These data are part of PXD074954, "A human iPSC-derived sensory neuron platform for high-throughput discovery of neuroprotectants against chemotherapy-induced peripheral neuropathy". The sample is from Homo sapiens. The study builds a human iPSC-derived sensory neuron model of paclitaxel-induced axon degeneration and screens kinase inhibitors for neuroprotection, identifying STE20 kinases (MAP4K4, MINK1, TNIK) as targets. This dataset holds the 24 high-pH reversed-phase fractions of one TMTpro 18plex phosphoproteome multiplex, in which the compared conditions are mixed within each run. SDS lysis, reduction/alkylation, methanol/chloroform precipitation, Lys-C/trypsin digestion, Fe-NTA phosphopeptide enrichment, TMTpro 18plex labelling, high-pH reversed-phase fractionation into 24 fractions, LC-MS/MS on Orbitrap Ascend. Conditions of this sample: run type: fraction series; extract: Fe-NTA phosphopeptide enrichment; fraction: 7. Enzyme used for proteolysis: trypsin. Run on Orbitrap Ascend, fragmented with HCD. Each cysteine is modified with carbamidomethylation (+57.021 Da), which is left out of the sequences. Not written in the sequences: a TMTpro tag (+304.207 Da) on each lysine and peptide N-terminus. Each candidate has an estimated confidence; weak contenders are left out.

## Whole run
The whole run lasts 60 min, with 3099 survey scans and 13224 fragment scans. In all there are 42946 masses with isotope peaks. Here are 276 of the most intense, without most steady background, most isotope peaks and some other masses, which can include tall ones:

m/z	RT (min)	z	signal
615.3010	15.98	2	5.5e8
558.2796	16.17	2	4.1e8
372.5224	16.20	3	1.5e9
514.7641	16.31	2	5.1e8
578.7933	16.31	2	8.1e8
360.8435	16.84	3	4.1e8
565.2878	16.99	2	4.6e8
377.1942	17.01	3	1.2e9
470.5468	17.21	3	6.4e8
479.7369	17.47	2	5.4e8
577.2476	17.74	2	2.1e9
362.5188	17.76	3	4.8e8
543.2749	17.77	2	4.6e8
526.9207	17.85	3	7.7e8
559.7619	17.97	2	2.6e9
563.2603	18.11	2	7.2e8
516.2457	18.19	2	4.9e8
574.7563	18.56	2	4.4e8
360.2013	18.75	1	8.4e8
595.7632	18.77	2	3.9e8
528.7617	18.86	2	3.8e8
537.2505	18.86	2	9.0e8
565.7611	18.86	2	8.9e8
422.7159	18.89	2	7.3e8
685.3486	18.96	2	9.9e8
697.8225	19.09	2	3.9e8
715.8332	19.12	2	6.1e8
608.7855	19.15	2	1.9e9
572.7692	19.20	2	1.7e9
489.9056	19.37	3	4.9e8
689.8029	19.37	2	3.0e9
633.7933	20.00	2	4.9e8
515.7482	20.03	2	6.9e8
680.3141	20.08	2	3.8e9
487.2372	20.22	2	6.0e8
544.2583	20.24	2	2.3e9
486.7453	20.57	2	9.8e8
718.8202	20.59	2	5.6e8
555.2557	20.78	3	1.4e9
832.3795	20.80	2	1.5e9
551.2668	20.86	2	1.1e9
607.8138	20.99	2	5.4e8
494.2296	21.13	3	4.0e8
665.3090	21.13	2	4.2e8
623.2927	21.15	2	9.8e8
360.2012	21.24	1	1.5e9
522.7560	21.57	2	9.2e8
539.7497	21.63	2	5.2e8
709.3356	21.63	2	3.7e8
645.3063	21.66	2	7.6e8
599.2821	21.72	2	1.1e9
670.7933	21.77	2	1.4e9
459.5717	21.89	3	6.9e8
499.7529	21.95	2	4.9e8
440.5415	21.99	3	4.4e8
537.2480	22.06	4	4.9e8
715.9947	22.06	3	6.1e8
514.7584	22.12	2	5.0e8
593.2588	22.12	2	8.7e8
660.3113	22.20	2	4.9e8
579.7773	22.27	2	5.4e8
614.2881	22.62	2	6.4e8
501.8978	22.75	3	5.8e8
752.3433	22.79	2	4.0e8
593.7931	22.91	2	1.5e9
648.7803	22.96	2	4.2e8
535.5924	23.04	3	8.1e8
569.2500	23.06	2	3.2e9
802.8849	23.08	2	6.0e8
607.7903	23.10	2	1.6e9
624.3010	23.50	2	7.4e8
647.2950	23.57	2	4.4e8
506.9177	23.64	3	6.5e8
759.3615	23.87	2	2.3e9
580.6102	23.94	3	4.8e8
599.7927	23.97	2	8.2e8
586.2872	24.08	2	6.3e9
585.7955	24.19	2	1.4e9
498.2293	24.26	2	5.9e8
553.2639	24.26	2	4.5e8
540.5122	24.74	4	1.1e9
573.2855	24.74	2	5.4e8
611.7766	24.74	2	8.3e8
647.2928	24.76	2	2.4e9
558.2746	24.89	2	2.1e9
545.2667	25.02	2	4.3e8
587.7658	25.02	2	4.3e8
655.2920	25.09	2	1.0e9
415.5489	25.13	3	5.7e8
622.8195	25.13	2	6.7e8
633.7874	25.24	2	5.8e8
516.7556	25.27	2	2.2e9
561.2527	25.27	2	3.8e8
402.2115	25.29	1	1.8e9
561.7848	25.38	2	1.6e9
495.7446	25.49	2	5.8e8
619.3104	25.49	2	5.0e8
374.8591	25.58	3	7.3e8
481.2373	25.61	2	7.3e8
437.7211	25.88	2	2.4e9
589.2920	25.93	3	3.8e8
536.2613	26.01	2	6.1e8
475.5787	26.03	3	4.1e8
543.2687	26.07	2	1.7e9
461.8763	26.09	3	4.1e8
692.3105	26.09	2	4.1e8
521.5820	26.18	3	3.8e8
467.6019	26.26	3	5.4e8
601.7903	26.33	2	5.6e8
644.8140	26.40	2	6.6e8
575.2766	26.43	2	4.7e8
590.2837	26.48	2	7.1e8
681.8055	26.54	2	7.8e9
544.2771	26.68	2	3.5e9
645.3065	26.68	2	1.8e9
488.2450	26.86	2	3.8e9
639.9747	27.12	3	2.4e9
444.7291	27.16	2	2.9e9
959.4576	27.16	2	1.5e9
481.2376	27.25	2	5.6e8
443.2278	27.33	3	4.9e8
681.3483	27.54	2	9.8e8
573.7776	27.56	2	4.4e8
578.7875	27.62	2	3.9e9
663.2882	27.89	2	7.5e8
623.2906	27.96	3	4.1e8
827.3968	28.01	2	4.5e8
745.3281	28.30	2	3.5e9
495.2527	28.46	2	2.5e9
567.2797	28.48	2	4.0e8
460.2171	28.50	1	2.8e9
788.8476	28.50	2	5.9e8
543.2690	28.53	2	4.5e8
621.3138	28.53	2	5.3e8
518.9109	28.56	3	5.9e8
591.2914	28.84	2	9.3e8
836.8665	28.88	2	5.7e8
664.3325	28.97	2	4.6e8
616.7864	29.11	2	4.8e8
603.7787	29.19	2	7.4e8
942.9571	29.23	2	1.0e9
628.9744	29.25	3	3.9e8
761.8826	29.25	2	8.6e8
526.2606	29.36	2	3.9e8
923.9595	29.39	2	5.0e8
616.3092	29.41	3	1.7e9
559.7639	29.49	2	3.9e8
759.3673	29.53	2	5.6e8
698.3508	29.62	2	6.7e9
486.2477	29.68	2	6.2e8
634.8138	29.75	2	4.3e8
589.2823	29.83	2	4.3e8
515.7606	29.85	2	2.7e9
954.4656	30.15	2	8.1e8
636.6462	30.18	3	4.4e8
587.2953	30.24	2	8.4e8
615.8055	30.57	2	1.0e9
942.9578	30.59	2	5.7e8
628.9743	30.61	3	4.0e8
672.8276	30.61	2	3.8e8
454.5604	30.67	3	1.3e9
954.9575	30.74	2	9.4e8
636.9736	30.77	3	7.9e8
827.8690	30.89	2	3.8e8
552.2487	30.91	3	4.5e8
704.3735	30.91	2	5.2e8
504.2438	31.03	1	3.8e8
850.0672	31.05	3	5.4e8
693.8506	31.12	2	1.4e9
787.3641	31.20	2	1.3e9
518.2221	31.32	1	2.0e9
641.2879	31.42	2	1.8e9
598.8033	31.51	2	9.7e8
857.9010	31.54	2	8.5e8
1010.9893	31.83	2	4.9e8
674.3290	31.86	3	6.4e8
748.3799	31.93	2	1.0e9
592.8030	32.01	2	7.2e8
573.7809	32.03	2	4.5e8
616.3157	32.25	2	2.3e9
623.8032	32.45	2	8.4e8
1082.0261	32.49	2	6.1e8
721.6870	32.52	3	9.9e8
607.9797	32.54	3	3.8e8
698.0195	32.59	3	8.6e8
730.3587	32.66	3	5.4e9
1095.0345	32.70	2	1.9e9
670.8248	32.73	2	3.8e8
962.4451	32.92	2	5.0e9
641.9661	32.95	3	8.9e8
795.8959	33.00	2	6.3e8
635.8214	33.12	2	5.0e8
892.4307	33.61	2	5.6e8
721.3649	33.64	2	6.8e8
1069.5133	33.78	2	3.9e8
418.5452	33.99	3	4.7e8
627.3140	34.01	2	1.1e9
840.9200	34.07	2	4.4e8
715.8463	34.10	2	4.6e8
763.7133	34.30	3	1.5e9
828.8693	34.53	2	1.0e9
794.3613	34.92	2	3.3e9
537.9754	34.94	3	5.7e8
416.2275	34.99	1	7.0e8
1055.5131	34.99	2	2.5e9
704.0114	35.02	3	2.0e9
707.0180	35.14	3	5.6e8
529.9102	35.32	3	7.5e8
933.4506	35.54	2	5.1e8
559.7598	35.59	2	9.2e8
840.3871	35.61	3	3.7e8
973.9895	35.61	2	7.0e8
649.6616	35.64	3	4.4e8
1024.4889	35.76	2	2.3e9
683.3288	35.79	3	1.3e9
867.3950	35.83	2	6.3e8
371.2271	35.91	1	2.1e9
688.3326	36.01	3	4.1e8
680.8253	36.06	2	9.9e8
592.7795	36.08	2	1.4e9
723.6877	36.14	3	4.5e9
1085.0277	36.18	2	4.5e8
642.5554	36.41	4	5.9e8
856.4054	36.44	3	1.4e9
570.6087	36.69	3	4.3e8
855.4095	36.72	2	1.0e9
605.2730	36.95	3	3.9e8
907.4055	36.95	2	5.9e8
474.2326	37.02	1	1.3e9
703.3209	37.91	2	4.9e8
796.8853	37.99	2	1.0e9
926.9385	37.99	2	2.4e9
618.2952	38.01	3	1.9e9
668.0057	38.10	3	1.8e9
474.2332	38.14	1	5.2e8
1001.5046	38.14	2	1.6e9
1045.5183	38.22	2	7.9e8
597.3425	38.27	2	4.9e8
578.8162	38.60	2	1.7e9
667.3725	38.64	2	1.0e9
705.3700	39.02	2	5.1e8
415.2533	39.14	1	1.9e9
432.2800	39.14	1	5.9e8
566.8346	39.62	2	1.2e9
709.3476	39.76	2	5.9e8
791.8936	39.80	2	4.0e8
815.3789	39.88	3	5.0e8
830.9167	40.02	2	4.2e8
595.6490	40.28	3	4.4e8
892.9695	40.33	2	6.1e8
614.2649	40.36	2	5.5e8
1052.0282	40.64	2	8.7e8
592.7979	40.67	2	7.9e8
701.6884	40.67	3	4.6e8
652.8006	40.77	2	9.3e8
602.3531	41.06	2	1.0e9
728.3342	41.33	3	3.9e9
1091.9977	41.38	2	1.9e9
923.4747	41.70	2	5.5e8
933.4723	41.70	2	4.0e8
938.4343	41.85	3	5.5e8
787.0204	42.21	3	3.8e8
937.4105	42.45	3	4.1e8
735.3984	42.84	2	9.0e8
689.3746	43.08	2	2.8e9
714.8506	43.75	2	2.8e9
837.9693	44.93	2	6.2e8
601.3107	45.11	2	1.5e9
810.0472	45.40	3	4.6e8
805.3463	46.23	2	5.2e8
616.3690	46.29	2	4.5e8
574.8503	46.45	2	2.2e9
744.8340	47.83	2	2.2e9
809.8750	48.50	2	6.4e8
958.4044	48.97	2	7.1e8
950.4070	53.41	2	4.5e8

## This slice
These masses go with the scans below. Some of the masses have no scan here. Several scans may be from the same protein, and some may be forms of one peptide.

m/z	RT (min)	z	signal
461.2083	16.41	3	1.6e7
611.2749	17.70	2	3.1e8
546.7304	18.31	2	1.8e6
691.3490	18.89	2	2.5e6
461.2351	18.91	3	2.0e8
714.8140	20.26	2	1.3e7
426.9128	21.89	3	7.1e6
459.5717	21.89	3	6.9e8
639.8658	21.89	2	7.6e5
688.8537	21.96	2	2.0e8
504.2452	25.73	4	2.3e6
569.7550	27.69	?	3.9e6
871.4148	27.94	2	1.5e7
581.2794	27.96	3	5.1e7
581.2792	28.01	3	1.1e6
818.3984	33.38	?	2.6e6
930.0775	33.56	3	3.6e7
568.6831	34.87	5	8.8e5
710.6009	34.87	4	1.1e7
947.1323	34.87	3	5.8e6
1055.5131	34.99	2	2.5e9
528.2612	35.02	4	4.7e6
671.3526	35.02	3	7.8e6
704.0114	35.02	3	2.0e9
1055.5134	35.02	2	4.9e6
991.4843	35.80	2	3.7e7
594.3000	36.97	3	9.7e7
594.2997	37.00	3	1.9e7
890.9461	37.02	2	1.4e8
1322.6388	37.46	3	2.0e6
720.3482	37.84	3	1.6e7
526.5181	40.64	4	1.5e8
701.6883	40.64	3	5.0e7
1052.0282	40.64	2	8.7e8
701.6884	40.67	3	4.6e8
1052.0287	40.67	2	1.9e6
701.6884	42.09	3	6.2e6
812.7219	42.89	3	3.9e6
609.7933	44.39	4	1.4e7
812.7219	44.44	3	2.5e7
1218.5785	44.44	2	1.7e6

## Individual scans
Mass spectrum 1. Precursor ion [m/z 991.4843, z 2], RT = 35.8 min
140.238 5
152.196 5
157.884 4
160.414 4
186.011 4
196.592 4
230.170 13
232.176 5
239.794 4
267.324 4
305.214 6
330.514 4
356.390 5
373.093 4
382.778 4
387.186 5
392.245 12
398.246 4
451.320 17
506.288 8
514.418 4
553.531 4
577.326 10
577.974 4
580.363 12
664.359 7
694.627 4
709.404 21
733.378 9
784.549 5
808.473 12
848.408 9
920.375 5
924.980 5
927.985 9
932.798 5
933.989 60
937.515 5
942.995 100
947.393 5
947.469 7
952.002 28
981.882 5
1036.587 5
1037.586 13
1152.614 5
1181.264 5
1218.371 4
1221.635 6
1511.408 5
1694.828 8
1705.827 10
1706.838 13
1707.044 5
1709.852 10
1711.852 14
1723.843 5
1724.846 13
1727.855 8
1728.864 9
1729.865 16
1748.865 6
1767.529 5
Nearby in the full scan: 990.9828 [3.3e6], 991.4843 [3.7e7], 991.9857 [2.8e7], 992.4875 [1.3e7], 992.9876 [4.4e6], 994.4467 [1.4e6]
Fragment matches: 451.32 is y1, 580.36 is y2, 709.40 is y3, 808.47 is y4, 937.52 is y5, 1036.59 is y6, 392.25 is b1, 506.29 is b2, 577.33 is b3, 664.36 is b4, 733.38 is b5-H3PO4, 848.41 is b6-H3PO4, 947.47 is b7-H3PO4, 305.21 is cleaved tag
Best hit: SNASS(ph)DVEVEEK, 95%

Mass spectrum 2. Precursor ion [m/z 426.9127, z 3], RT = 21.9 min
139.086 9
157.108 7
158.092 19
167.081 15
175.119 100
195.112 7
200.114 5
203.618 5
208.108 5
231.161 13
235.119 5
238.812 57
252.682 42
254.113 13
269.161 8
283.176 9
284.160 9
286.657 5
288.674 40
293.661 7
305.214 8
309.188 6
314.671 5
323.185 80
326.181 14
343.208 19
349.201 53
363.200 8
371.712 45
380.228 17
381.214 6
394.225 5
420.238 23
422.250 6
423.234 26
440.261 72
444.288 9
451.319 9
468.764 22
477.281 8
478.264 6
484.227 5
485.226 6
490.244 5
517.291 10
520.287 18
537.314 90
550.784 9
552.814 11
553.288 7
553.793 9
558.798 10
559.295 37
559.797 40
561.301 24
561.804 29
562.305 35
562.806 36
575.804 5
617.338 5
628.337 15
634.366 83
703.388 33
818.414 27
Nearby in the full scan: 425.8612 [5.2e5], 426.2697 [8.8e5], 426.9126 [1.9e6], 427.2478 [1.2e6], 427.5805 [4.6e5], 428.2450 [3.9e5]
Fragment matches: 175.12 is y1, 343.21 is y3, 440.26 is y4, 537.31 is y5, 269.16 is y5²⁺, 634.37 is y6, 703.39 is y7, 818.41 is y8, 231.16 is b1²⁺, 288.67 is b2²⁺, 323.19 is b3²⁺, 371.71 is b4²⁺, 420.24 is b5²⁺, 468.76 is b6²⁺, 517.29 is b7²⁺, 552.81 is b8²⁺, 157.11 is y1-H2O, 158.09 is y1-NH3, 326.18 is y3-NH3, 422.25 is y4-H2O, 423.23 is y4-NH3, 520.29 is y5-NH3, 617.34 is y6-NH3, 628.34 is b3-NH3, 314.67 is b3-NH3²⁺, 363.20 is b4-NH3²⁺, 139.09 is internal S(-h2o)P-CO, 167.08 is internal S(-h2o)P, 195.11 is internal PP, 305.21 is cleaved tag
Best hit: RDS(-h2o)PPPPAR, 90%

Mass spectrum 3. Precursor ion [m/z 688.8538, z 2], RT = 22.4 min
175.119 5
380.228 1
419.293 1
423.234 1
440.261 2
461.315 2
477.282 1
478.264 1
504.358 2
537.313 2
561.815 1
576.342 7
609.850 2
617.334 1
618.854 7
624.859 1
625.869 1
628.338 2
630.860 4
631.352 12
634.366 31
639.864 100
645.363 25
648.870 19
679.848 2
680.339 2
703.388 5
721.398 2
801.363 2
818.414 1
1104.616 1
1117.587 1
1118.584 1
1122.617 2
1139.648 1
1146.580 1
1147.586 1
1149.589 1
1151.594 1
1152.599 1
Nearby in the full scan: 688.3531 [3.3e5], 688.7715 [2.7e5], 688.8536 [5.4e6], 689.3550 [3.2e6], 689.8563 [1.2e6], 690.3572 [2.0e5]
Compared with scan 2, this peptide measures about 97.98 Da heavier. The peaks in common include scan 2's y1, y4, y5 and y6. Moved by the same mass: scan 2's y7 to 801.36.
Fragment matches: 175.12 is y1, 440.26 is y4, 537.31 is y5, 634.37 is y6, 801.36 is y7, 461.32 is b1, 576.34 is b2, 423.23 is y4-NH3, 617.33 is y6-NH3, 703.39 is y7-H3PO4, 818.41 is y8-H3PO4, 645.36 is b3-H3PO4, 1104.62 is b8-H3PO4, 639.86 is prec-H3PO4²⁺, 679.85 is prec-H2O²⁺, 680.34 is prec-NH3²⁺
Best hit: RDS(ph)PPPPAR, 99%

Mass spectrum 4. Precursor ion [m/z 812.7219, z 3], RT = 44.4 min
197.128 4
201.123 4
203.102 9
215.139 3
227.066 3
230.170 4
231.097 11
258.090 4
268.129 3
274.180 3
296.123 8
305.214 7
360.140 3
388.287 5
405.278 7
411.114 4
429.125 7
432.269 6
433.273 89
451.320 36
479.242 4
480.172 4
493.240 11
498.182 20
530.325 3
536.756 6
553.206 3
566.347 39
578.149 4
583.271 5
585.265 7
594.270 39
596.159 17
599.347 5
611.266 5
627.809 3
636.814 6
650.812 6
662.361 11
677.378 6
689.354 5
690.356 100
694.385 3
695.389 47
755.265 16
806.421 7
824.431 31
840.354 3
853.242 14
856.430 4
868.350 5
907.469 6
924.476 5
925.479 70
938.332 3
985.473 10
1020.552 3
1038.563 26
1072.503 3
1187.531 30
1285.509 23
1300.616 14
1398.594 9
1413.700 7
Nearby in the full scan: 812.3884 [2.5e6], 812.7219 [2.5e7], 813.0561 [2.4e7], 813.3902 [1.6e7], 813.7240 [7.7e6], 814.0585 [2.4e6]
Fragment matches: 451.32 is y1, 566.35 is y2, 695.39 is y3, 824.43 is y4, 925.48 is y5, 1038.56 is y6, 433.27 is b1, 530.33 is b2, 690.36 is b3, 1285.51 is b8, 1398.59 is b9, 677.38 is y3-H2O, 806.42 is y4-H2O, 907.47 is y5-H2O, 1020.55 is y6-H2O, 856.43 is b5-H3PO4, 985.47 is b6-H3PO4, 1072.50 is b7-H3PO4, 1187.53 is b8-H3PO4, 1300.62 is b9-H3PO4, 1413.70 is b10-H3PO4, 405.28 is a1, 662.36 is a3, 197.13 is internal IT-H2O, 203.10 is internal TE-CO, 215.14 is internal IT, 231.10 is internal TE, 258.09 is internal PC, 360.14 is internal TEE, 596.16 is internal PS(ph)ESD, 305.21 is cleaved tag
Best hit: QPCPS(ph)ESDIITEEDK, 98%

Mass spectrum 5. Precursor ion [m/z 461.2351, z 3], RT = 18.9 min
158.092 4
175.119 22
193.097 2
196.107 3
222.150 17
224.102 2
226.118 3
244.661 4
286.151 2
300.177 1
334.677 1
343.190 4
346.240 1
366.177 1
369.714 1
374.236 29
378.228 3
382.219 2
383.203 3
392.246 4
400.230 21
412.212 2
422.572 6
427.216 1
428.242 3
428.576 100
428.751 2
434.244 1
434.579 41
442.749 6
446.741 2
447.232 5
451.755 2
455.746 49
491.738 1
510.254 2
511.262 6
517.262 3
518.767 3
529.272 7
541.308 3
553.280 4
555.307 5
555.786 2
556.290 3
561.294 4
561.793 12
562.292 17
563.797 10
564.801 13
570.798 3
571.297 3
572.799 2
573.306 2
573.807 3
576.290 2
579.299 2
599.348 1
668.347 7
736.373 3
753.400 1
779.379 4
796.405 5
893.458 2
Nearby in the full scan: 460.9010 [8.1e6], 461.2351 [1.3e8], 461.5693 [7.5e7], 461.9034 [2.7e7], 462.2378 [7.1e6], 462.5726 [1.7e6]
Fragment matches: 175.12 is y1, 400.23 is y3, 529.27 is y4, 343.19 is y5²⁺, 455.75 is y7²⁺, 427.22 is b4²⁺, 491.74 is b5²⁺, 158.09 is y1-NH3, 286.15 is y2-NH3, 382.22 is y3-H2O, 383.20 is y3-NH3, 511.26 is y4-H2O, 668.35 is y5-NH3, 334.68 is y5-NH3²⁺, 796.41 is y6-NH3, 893.46 is y7-NH3, 446.74 is y7-H2O²⁺, 447.23 is y7-NH3²⁺, 599.35 is b3-H3PO4, 378.23 is b4-H3PO4²⁺, 442.75 is b5-H3PO4²⁺, 555.31 is b7-H3PO4²⁺, 428.58 is prec-H3PO4³⁺, 226.12 is internal PQ, 736.37 is internal PQREPQ
Best hit: S(ph)PQREPQR, 99%

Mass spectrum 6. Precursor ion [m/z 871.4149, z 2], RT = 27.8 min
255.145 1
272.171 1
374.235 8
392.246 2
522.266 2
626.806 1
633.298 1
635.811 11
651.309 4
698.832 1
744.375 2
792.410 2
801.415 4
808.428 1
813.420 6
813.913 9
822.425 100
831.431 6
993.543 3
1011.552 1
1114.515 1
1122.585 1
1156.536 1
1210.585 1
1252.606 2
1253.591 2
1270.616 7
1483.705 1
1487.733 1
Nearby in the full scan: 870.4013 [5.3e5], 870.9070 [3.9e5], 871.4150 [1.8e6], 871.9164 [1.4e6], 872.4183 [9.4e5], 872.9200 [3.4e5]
Fragment matches: 272.17 is y2, 522.27 is y4, 651.31 is y5, 1270.62 is y11, 635.81 is y11²⁺, 255.15 is y2-NH3, 633.30 is y5-H2O, 1156.54 is y10-NH3, 1252.61 is y11-H2O, 1253.59 is y11-NH3, 626.81 is y11-H2O²⁺, 993.54 is b7-H3PO4, 1122.59 is b8-H3PO4, 822.43 is prec-H3PO4²⁺
Best hit: S(ph)PPPGRDESYPR, 90%

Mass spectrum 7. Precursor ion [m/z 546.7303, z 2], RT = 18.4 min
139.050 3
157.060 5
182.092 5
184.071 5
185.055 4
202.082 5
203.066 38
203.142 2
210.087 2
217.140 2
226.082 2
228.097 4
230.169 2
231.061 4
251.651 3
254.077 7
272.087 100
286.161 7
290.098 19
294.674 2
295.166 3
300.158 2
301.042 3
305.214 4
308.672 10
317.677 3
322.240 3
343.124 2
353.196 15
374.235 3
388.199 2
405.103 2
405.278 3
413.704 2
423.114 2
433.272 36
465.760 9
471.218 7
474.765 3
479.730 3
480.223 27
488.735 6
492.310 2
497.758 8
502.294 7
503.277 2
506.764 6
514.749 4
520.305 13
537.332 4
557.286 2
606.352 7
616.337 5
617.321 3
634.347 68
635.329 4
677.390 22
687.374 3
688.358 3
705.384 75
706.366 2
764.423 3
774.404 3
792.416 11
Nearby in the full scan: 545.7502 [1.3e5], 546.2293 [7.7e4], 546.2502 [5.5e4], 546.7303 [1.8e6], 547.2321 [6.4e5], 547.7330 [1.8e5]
Fragment matches: 301.04 is y2, 433.27 is b1, 520.31 is b2, 634.35 is b3, 705.38 is b4, 792.42 is b5, 203.07 is y2-H3PO4, 290.10 is y3-H3PO4, 502.29 is b2-H2O, 503.28 is b2-NH3, 616.34 is b3-H2O, 617.32 is b3-NH3, 687.37 is b4-H2O, 688.36 is b4-NH3, 774.40 is b5-H2O, 405.28 is a1, 492.31 is a2, 606.35 is a3, 677.39 is a4, 764.42 is a5, 184.07 is internal SN-H2O, 202.08 is internal SN, 305.21 is cleaved tag
Best hit: QSNASS(ph)D, 99%

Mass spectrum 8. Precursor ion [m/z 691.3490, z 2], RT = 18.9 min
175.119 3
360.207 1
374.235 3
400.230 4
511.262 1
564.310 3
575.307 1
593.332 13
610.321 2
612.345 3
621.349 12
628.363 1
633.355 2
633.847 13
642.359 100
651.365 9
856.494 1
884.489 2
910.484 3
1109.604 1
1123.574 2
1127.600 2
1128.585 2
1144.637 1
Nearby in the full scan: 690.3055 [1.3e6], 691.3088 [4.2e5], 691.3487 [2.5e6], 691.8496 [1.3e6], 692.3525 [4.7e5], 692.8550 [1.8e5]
Fragment matches: 175.12 is y1, 400.23 is y3, 910.48 is y7, 511.26 is y4-H2O, 884.49 is b5-H3PO4, 1109.60 is b7-H3PO4, 642.36 is prec-H3PO4²⁺
Best hit: S(ph)PQREPQR, 90%

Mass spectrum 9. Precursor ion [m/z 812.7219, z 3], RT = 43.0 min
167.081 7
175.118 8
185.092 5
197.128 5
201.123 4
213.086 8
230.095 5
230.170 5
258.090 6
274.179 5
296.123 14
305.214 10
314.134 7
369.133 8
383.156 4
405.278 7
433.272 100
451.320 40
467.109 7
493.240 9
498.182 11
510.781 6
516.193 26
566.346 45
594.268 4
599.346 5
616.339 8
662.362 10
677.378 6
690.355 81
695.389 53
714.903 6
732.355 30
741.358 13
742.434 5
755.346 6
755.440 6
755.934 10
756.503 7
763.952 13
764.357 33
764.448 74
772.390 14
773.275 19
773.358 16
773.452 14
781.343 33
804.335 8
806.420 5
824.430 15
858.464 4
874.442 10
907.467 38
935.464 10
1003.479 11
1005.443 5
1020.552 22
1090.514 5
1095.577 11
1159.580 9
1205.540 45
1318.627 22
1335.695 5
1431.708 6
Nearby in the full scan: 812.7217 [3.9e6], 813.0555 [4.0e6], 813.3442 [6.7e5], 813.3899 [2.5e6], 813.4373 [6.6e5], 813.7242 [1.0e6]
Same precursor as scan 4. A modification may sit on another residue here, which would move the fragments between the two sites. Shared peaks include that scan's b1, b3, y1, y2, y3 and y4.
Fragment matches: 451.32 is y1, 566.35 is y2, 695.39 is y3, 824.43 is y4, 1005.44 is y5, 433.27 is b1, 690.36 is b3, 874.44 is b5, 1003.48 is b6, 1090.51 is b7, 1205.54 is b8, 1318.63 is b9, 1431.71 is b10, 677.38 is y3-H2O, 806.42 is y4-H2O, 907.47 is y5-H3PO4, 1020.55 is y6-H3PO4, 510.78 is y6-H3PO4²⁺, 1335.70 is y9-H3PO4, 405.28 is a1, 662.36 is a3, 167.08 is internal PS-H2O, 185.09 is internal PS, 230.10 is internal PC-CO, 258.09 is internal PC, 296.12 is internal PSE-H2O, 314.13 is internal PSE, 516.19 is internal PSESD, 305.21 is cleaved tag
Best hit: QPCPSESDIIT(ph)EEDK, 99%

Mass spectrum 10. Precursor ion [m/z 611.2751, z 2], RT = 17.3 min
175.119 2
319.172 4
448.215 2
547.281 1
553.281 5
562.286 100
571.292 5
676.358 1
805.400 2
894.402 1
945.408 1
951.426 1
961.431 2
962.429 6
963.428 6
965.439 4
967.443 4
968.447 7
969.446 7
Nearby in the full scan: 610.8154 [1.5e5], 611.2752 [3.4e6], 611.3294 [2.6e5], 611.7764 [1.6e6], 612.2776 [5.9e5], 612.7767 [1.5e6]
Fragment matches: 175.12 is y1, 319.17 is y3, 448.22 is y4, 676.36 is b5-H3PO4, 805.40 is b6-H3PO4, 562.29 is prec-H3PO4²⁺
Best hit: GS(ph)SASEGSR, 30%; or GSS(ph)ASEGSR, 30%; or GSSAS(ph)EGSR, 25%
Same sequence; the site is what is uncertain.

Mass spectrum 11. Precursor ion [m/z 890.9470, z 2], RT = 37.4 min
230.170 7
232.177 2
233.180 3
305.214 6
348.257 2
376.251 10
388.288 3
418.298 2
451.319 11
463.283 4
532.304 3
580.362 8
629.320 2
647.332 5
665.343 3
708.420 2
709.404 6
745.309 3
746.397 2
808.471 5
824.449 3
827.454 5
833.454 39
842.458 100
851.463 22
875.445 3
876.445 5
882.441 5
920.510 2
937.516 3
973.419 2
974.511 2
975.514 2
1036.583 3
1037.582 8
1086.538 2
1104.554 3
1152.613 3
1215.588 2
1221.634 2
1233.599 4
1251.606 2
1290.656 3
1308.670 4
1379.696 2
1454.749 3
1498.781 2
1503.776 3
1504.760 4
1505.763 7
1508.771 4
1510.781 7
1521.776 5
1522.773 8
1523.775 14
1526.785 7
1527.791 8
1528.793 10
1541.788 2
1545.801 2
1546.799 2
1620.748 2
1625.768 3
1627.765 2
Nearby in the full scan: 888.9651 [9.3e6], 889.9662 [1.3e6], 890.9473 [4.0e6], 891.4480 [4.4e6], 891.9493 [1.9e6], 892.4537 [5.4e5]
Against scan 1, this peptide measures about 201.07 Da lighter. The peaks in common include scan 1's y1, y2, y3, y4, y5 and y6. Shifted by that mass: scan 1's b3 to 376.25 (b1 here), b4 to 463.28 (b2 here).
Fragment matches: 451.32 is y1, 580.36 is y2, 709.40 is y3, 808.47 is y4, 937.52 is y5, 1036.58 is y6, 376.25 is b1, 463.28 is b2, 745.31 is b4, 973.42 is b6, 532.30 is b3-H3PO4, 647.33 is b4-H3PO4, 746.40 is b5-H3PO4, 875.45 is b6-H3PO4, 974.51 is b7-H3PO4, 348.26 is a1, 305.21 is cleaved tag, 975.51 is b7-H3PO4 isotope
Best hit: ASS(ph)DVEVEEK, 98%

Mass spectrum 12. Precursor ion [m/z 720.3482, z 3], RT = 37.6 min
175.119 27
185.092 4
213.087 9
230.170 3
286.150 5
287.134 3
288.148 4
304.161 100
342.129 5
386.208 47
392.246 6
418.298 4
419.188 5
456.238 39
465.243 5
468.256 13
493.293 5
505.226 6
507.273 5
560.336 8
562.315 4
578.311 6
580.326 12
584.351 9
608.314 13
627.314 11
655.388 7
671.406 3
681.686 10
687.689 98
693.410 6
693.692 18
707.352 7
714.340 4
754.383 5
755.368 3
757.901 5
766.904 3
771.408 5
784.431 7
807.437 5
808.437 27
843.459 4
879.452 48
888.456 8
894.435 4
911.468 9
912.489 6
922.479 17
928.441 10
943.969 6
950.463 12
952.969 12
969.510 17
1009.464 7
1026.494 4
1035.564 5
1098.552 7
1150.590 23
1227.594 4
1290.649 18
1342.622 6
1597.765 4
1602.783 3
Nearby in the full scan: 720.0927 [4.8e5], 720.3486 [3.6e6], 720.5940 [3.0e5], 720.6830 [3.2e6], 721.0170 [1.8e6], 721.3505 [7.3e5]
Fragment matches: 175.12 is y1, 304.16 is y2, 419.19 is y3, 288.15 is y4²⁺, 771.41 is y6, 386.21 is y6²⁺, 505.23 is y8²⁺, 392.25 is b1, 493.29 is b2, 580.33 is b3, 693.41 is b4, 808.44 is b5, 922.48 is b6, 1035.56 is b7, 1150.59 is b8, 928.44 is b14²⁺, 286.15 is y2-H2O, 287.13 is y2-NH3, 754.38 is y6-NH3, 911.47 is y8-H3PO4, 456.24 is y8-H3PO4²⁺, 1026.49 is y9-H3PO4, 627.31 is y11-H3PO4²⁺, 562.32 is b3-H2O, 1290.65 is b10-H3PO4, 879.45 is b14-H3PO4²⁺, 943.97 is b15-H3PO4²⁺, 687.69 is prec-H3PO4³⁺, 714.34 is prec-H2O³⁺, 468.26 is internal PVRD
Best hit: STSIDNIDGT(ph)PVRDER, 99%

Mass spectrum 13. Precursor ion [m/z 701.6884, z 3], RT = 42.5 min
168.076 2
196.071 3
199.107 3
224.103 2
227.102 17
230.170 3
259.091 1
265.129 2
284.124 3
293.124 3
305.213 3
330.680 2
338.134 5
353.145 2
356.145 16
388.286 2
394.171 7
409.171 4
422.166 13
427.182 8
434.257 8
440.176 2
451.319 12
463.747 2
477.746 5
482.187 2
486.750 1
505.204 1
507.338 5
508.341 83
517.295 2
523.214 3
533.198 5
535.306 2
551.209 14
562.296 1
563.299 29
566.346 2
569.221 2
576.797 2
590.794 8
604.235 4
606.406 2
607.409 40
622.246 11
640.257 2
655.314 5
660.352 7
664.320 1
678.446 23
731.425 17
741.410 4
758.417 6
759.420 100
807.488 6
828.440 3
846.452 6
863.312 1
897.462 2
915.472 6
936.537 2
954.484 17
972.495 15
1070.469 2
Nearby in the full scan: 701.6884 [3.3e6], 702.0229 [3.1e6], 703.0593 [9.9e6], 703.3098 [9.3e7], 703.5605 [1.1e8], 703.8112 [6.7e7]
Fragment matches: 451.32 is y1, 508.34 is y2, 607.41 is y3, 678.45 is y4, 807.49 is y5, 936.54 is y6, 517.30 is y7²⁺, 434.26 is b1, 563.30 is b2, 660.35 is b3, 759.42 is b4, 846.45 is b5, 1070.47 is b7, 741.41 is b4-H2O, 828.44 is b5-H2O, 915.47 is b6-H3PO4, 972.50 is b7-H3PO4, 535.31 is a2, 731.43 is a4, 199.11 is internal EP-CO, 227.10 is internal EP, 259.09 is internal EE, 284.12 is internal GPE, 338.13 is internal PEE-H2O, 356.15 is internal PEE, 427.18 is internal PEEA, 305.21 is cleaved tag
Best hit: EEPVSS(ph)GPEEAVGK, 98%

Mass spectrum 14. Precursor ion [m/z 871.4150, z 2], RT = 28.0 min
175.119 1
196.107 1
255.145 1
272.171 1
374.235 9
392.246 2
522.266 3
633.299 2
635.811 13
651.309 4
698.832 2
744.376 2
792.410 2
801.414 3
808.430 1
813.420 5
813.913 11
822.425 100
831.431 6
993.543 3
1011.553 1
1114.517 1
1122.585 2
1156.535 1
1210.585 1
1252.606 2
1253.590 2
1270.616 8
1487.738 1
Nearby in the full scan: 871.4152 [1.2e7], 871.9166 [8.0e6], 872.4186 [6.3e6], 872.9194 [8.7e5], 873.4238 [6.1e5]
The same precursor as scan 6 and at about the same time. Recurring here: scan 6's y2, y4, y5, y11 and y11²⁺.
Fragment matches: 175.12 is y1, 272.17 is y2, 522.27 is y4, 651.31 is y5, 1270.62 is y11, 635.81 is y11²⁺, 255.15 is y2-NH3, 633.30 is y5-H2O, 1156.54 is y10-NH3, 1252.61 is y11-H2O, 1253.59 is y11-NH3, 993.54 is b7-H3PO4, 1122.59 is b8-H3PO4, 822.43 is prec-H3PO4²⁺
Best hit: S(ph)PPPGRDESYPR, 90%

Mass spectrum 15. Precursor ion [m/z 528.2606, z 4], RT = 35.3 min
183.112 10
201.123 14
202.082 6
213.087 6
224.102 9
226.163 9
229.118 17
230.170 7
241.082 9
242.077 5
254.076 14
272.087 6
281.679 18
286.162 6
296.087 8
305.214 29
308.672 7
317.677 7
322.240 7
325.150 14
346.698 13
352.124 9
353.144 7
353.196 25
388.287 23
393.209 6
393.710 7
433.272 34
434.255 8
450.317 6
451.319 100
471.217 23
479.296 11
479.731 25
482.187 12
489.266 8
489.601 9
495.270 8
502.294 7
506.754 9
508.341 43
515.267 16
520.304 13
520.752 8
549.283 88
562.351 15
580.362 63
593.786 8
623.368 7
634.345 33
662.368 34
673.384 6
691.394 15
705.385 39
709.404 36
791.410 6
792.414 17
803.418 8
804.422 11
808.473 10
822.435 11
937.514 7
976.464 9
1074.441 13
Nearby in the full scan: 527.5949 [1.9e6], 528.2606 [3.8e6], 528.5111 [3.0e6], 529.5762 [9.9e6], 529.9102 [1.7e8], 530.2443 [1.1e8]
Against scan 1, the neutral mass is about 128.06 Da heavier. Recurring here: scan 1's y1, y2, y3, y4 and y5. Shifted by that mass: that scan's b1 to 520.30 (b2 here), b2 to 634.35 (b3 here), b3 to 705.39 (b4 here), b4 to 792.41 (b5 here).
Fragment matches: 451.32 is y1, 226.16 is y1²⁺, 580.36 is y2, 709.40 is y3, 808.47 is y4, 937.51 is y5, 433.27 is b1, 520.30 is b2, 634.35 is b3, 705.39 is b4, 792.41 is b5, 1074.44 is b7, 562.35 is y2-H2O, 281.68 is y2-H2O²⁺, 691.39 is y3-H2O, 502.29 is b2-H2O, 976.46 is b7-H3PO4, 201.12 is internal VE-CO, 202.08 is internal SN, 229.12 is internal VE, 305.21 is cleaved tag
Best hit: QSNASS(ph)DVEVEEK, 90%; or QSNAS(ph)SDVEVEEK, 10%
Same sequence; the site is what is uncertain.

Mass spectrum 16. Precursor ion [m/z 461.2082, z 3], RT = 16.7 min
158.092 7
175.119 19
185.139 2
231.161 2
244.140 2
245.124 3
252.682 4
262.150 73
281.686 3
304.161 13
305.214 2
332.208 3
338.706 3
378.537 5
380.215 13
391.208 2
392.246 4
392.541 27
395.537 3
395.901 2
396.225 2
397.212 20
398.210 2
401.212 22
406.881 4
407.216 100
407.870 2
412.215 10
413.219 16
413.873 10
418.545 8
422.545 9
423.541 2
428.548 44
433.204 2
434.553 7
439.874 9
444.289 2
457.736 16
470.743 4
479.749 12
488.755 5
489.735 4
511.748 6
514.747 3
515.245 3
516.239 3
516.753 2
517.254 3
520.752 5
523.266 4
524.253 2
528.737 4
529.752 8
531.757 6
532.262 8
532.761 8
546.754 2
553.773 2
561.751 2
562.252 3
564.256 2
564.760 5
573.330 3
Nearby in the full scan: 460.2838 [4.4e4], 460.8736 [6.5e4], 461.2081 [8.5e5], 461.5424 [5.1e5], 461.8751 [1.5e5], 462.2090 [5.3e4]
Fragment matches: 175.12 is y1, 262.15 is y2, 231.16 is b1²⁺, 158.09 is y1-NH3, 244.14 is y2-H2O, 245.12 is y2-NH3, 573.33 is b2-NH3, 511.75 is b6-H3PO4²⁺, 428.55 is prec-H3PO4³⁺, 439.87 is prec-CH4SO³⁺, 305.21 is cleaved tag
Best hit: RETS(ph)M(ox)DSR, 65%; or RET(ph)SM(ox)DSR, 25%
Same sequence; the site is what is uncertain.

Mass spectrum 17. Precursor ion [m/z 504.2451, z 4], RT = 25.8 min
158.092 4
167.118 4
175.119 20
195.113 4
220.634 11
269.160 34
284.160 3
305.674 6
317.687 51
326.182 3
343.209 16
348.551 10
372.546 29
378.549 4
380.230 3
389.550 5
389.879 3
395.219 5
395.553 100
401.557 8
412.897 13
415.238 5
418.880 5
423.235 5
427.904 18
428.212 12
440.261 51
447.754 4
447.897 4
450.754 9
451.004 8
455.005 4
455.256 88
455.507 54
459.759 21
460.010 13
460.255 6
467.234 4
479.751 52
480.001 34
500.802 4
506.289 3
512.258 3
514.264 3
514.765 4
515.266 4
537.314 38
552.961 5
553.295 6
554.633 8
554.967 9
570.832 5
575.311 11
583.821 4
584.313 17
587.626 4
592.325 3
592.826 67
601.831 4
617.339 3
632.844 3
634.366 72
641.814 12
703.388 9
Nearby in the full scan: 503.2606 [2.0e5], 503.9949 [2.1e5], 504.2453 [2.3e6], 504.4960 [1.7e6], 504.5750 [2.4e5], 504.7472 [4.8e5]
Against scan 3, this peptide measures about 637.26 Da heavier. The peaks in common include that scan's y1, y4, y5 and y6.
Fragment matches: 175.12 is y1, 343.21 is y3, 440.26 is y4, 220.63 is y4²⁺, 537.31 is y5, 269.16 is y5²⁺, 634.37 is y6, 317.69 is y6²⁺, 447.90 is y11³⁺, 506.29 is b2, 158.09 is y1-NH3, 326.18 is y3-NH3, 423.24 is y4-NH3, 617.34 is y6-NH3, 703.39 is y7-H3PO4, 575.31 is b3-H3PO4, 500.80 is b6-H3PO4²⁺, 641.81 is b8-H3PO4²⁺, 479.75 is prec-H3PO4⁴⁺, 460.26 is internal PPPPA, 480.00 is prec-H3PO4⁴⁺ isotope
Best hit: SNS(ph)LRRDS(ph)PPPPAR, 75%; or S(ph)NSLRRDS(ph)PPPPAR, 20%
Same sequence; the site is what is uncertain.

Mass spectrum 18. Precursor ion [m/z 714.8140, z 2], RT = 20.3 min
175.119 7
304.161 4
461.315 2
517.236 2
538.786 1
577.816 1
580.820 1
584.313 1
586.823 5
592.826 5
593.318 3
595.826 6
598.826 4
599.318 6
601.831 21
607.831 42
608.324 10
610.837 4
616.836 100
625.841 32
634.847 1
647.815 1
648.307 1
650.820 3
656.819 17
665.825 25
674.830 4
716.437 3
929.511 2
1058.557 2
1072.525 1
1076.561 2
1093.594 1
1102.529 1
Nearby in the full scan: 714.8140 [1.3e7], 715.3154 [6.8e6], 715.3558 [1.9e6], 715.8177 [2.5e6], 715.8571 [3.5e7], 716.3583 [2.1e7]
Fragment matches: 175.12 is y1, 304.16 is y2, 461.32 is b1, 517.24 is y5-H3PO4, 716.44 is b4-H3PO4, 665.83 is prec-H3PO4²⁺
Best hit: RVSS(ph)GSS(ph)ER, 35%; or RVS(ph)SGSS(ph)ER, 25%; or RVSS(ph)GS(ph)SER, 20%; or RVS(ph)SGS(ph)SER, 10%
Same sequence; the site is what is uncertain.

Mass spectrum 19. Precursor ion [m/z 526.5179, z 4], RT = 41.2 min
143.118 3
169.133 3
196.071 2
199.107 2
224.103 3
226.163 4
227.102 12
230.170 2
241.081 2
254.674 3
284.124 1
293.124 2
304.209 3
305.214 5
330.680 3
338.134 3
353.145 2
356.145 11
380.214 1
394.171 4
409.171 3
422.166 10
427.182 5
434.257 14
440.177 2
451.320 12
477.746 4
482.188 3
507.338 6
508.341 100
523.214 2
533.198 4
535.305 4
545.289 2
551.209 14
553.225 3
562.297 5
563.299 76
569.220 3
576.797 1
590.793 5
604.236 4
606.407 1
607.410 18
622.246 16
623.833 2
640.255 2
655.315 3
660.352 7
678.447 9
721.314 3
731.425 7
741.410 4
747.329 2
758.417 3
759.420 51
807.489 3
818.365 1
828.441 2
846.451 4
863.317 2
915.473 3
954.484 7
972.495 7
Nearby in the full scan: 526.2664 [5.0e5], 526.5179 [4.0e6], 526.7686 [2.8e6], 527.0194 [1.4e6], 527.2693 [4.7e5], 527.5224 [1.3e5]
Same neutral mass as scan 13, in a different charge state. Shared peaks include that scan's b3, b4, b5, y1, y2, y3, y4 and y5.
Fragment matches: 451.32 is y1, 226.16 is y1²⁺, 508.34 is y2, 254.67 is y2²⁺, 607.41 is y3, 304.21 is y3²⁺, 678.45 is y4, 807.49 is y5, 434.26 is b1, 563.30 is b2, 660.35 is b3, 759.42 is b4, 846.45 is b5, 623.83 is y10-H3PO4²⁺, 545.29 is b2-H2O, 741.41 is b4-H2O, 828.44 is b5-H2O, 915.47 is b6-H3PO4, 972.50 is b7-H3PO4, 535.31 is a2, 731.43 is a4, 199.11 is internal EP-CO, 227.10 is internal EP, 284.12 is internal GPE, 338.13 is internal PEE-H2O, 356.15 is internal PEE, 427.18 is internal PEEA, 305.21 is cleaved tag
Best hit: EEPVSS(ph)GPEEAVGK, 98%

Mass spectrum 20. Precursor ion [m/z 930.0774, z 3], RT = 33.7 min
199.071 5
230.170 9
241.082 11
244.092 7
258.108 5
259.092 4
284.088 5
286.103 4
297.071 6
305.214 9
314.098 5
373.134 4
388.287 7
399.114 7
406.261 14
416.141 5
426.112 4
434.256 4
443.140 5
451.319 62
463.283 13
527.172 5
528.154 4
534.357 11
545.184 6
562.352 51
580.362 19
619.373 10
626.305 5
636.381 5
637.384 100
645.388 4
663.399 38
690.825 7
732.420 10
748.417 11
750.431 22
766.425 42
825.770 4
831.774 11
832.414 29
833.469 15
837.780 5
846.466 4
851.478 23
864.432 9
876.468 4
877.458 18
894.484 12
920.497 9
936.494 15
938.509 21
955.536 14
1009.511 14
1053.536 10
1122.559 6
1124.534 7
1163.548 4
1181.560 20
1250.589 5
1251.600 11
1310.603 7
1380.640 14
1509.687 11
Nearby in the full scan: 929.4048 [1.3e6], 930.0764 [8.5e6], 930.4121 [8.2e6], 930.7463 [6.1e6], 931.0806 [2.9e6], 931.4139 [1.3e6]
Fragment matches: 451.32 is y1, 580.36 is y2, 637.38 is y3, 766.43 is y4, 894.48 is y5, 1009.51 is y6, 1124.53 is y7, 1181.56 is y8, 1310.60 is y9, 406.26 is b1, 463.28 is b2, 562.35 is b3, 663.40 is b4, 750.43 is b5, 851.48 is b6, 938.51 is b7, 1053.54 is b8, 619.37 is y3-H2O, 748.42 is y4-H2O, 876.47 is y5-H2O, 877.46 is y5-NH3, 1163.55 is y8-H2O, 645.39 is b4-H2O, 732.42 is b5-H2O, 833.47 is b6-H2O, 920.50 is b7-H2O, 1122.56 is b9-H3PO4, 1251.60 is b10-H3PO4, 1380.64 is b11-H3PO4, 1509.69 is b12-H3PO4, 534.36 is a3, 241.08 is internal EE-H2O, 244.09 is internal DQ, 258.11 is internal QE, 259.09 is internal EE, 373.13 is internal DQE, 416.14 is internal GDDQ, 305.21 is cleaved tag
Best hit: TGVTSTSDS(ph)EEEGDDQEGEK, 99%

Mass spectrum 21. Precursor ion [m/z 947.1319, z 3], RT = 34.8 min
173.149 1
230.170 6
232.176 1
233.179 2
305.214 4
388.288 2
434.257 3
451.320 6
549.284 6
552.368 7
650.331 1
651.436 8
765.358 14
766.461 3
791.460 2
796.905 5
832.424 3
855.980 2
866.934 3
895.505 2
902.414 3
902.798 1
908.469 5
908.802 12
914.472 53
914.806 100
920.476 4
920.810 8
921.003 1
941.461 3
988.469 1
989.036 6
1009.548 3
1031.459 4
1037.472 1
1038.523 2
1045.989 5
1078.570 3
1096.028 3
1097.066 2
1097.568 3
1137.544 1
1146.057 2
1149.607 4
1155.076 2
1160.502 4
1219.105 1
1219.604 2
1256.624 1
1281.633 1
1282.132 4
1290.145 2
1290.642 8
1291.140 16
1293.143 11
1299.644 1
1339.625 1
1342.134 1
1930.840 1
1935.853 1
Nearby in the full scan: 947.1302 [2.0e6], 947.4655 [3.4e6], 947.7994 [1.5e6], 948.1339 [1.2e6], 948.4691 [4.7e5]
Fragment matches: 451.32 is y1, 552.37 is y2, 651.44 is y3, 766.46 is y4, 895.51 is y5, 1009.55 is y6, 1146.06 is y14²⁺, 434.26 is b1, 549.28 is b2, 650.33 is b3, 765.36 is b4, 902.41 is b5, 1031.46 is b6, 1160.50 is b7, 796.91 is b8²⁺, 832.42 is b9²⁺, 1037.47 is b12²⁺, 1078.57 is y7-H3PO4, 1149.61 is y8-H3PO4, 791.46 is y9-H3PO4²⁺, 855.98 is y10-H3PO4²⁺, 989.04 is y12-H3PO4²⁺, 1097.07 is y14-H3PO4²⁺, 1137.54 is y14-NH3²⁺, 866.93 is b10-H3PO4²⁺, 988.47 is b12-H3PO4²⁺, 1045.99 is b13-H3PO4²⁺, 914.47 is prec-H3PO4³⁺, 941.46 is prec-NH3³⁺, 305.21 is cleaved tag, 914.81 is prec-H3PO4³⁺ isotope, 1097.57 is y14-H3PO4²⁺ isotope
Best hit: EDTDHEEKAS(ph)NEDVTK, 99%

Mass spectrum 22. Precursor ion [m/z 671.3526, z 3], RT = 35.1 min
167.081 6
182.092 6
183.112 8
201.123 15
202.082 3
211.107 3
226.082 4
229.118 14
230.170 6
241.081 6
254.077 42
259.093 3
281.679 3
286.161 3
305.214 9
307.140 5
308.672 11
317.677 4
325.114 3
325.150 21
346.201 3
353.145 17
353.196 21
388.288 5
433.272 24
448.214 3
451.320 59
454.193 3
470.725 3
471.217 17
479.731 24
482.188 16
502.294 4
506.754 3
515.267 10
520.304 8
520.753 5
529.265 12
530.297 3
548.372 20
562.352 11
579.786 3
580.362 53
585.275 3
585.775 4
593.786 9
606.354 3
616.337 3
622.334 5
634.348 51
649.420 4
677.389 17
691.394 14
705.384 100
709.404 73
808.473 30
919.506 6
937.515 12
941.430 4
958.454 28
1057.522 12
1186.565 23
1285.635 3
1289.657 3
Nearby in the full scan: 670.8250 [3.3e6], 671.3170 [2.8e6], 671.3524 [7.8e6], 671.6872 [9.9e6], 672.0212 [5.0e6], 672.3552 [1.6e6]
Fragment matches: 451.32 is y1, 580.36 is y2, 709.40 is y3, 808.47 is y4, 937.52 is y5, 433.27 is b1, 520.30 is b2, 634.35 is b3, 705.38 is b4, 562.35 is y2-H2O, 281.68 is y2-H2O²⁺, 691.39 is y3-H2O, 346.20 is y3-H2O²⁺, 919.51 is y5-H2O, 1289.66 is y9-H2O, 502.29 is b2-H2O, 616.34 is b3-H2O, 958.45 is b7-H2O, 1057.52 is b8-H2O, 1186.57 is b9-H2O, 1285.64 is b10-H2O, 606.35 is a3, 677.39 is a4, 201.12 is internal VE-CO, 202.08 is internal SN, 211.11 is internal VE-H2O, 229.12 is internal VE, 241.08 is internal EE-H2O, 259.09 is internal EE, 305.21 is cleaved tag
Best hit: QSNASS(-h2o)DVEVEEK, 45%; or QSNAS(-h2o)SDVEVEEK, 45%
Same sequence; the site is what is uncertain.

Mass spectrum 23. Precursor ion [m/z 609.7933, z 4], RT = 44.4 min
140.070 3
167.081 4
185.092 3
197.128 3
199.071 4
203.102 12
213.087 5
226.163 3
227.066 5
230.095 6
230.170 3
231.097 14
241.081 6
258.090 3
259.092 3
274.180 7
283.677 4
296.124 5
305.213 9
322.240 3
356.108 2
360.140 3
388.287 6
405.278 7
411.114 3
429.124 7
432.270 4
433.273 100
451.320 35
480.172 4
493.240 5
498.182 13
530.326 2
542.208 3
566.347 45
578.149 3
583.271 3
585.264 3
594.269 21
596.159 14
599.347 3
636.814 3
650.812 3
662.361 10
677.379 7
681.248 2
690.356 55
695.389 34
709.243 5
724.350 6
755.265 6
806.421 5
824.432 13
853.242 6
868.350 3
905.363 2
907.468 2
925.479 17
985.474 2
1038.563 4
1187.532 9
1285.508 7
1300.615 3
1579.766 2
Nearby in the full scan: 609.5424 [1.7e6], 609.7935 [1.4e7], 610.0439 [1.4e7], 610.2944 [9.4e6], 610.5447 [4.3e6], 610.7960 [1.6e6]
Same neutral mass as scan 4, in a different charge state and at about the same time. The peaks in common include that scan's b3, b8, y1, y2, y3, y4, y5 and y6.
Fragment matches: 451.32 is y1, 226.16 is y1²⁺, 566.35 is y2, 283.68 is y2²⁺, 695.39 is y3, 824.43 is y4, 925.48 is y5, 1038.56 is y6, 433.27 is b1, 530.33 is b2, 690.36 is b3, 1285.51 is b8, 677.38 is y3-H2O, 806.42 is y4-H2O, 907.47 is y5-H2O, 985.47 is b6-H3PO4, 1187.53 is b8-H3PO4, 1300.62 is b9-H3PO4, 405.28 is a1, 662.36 is a3, 203.10 is internal TE-CO, 213.09 is internal TE-H2O, 230.10 is internal PC-CO, 231.10 is internal TE, 241.08 is internal EE-H2O, 258.09 is internal PC, 259.09 is internal EE, 360.14 is internal TEE, 596.16 is internal PS(ph)ESD, 709.24 is internal PS(ph)ESDI, 305.21 is cleaved tag
Best hit: QPCPS(ph)ESDIITEEDK, 95%

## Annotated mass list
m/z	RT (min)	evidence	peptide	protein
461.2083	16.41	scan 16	RETS(ph)M(ox)DSR (site uncertain)	PSIP1
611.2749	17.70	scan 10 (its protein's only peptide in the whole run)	GS(ph)SASEGSR (site uncertain)	CELSR2 (rests on one peptide)
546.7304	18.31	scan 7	QSNASS(ph)D	PSIP1
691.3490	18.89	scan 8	S(ph)PQREPQR	PAK4
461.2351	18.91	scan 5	S(ph)PQREPQR	PAK4
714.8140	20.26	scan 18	RVSS(ph)GSS(ph)ER (site uncertain)	GLYR1
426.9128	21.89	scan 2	RDS(-h2o)PPPPAR	PAK4
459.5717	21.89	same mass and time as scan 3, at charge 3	RDS(ph)PPPPAR	PAK4
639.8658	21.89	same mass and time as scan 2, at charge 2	RDS(-h2o)PPPPAR	PAK4
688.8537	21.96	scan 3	RDS(ph)PPPPAR	PAK4
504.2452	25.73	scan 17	SNS(ph)LRRDS(ph)PPPPAR (site uncertain)	PAK4
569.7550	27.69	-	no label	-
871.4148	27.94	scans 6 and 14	S(ph)PPPGRDESYPR	RPRD2
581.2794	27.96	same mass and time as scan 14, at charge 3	S(ph)PPPGRDESYPR	RPRD2
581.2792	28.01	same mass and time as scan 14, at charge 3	S(ph)PPPGRDESYPR	RPRD2
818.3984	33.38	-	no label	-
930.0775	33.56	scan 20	TGVTSTSDS(ph)EEEGDDQEGEK	PSIP1
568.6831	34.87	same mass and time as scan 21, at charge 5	EDTDHEEKAS(ph)NEDVTK	PSIP1
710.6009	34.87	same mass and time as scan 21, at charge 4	EDTDHEEKAS(ph)NEDVTK	PSIP1
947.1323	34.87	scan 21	EDTDHEEKAS(ph)NEDVTK	PSIP1
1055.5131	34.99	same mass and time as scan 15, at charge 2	QSNASS(ph)DVEVEEK (site uncertain)	PSIP1
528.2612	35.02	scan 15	QSNASS(ph)DVEVEEK (site uncertain)	PSIP1
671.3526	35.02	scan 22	QSNASS(-h2o)DVEVEEK (site uncertain)	PSIP1
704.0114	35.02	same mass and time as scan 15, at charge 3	QSNASS(ph)DVEVEEK (site uncertain)	PSIP1
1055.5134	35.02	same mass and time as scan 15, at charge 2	QSNASS(ph)DVEVEEK (site uncertain)	PSIP1
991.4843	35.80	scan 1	SNASS(ph)DVEVEEK	PSIP1
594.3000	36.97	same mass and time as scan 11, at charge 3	ASS(ph)DVEVEEK	PSIP1
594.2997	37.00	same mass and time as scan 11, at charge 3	ASS(ph)DVEVEEK	PSIP1
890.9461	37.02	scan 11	ASS(ph)DVEVEEK	PSIP1
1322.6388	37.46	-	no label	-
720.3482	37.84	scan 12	STSIDNIDGT(ph)PVRDER	RPRD2
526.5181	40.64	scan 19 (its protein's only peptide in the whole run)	EEPVSS(ph)GPEEAVGK	NOP56 (rests on one peptide)
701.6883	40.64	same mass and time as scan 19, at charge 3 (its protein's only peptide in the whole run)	EEPVSS(ph)GPEEAVGK	NOP56 (rests on one peptide)
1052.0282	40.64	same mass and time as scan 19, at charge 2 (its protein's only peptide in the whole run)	EEPVSS(ph)GPEEAVGK	NOP56 (rests on one peptide)
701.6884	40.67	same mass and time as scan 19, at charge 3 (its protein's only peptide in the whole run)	EEPVSS(ph)GPEEAVGK	NOP56 (rests on one peptide)
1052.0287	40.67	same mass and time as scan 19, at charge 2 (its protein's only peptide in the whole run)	EEPVSS(ph)GPEEAVGK	NOP56 (rests on one peptide)
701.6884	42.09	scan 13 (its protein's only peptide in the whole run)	EEPVSS(ph)GPEEAVGK	NOP56 (rests on one peptide)
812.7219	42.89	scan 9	QPCPSESDIIT(ph)EEDK	PSIP1
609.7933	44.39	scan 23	QPCPS(ph)ESDIITEEDK	PSIP1
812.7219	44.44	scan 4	QPCPS(ph)ESDIITEEDK	PSIP1
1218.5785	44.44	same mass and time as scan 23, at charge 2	QPCPS(ph)ESDIITEEDK	PSIP1

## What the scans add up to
- Scans 1, 4, 7, 9, 11, 15, 16, 20, 21, 22 and 23: 8 peptides of PC4 and SFRS1-interacting protein (PSIP1, O75475). These scans cover residues 101-113, 120-135, 202-216, 267-286 and 344-351 of its 530 residues.
- Scans 2, 3, 5, 8 and 17: 3 peptides of Serine/threonine-protein kinase PAK 4 (PAK4, O96013). These scans cover residues 97-110 and 291-298 of its 591 residues.
- Scans 6, 12 and 14: 2 peptides of Regulation of nuclear pre-mRNA domain-containing protein 2 (RPRD2, Q5VT52). These scans cover residues 714-729 and 769-780 of its 1461 residues.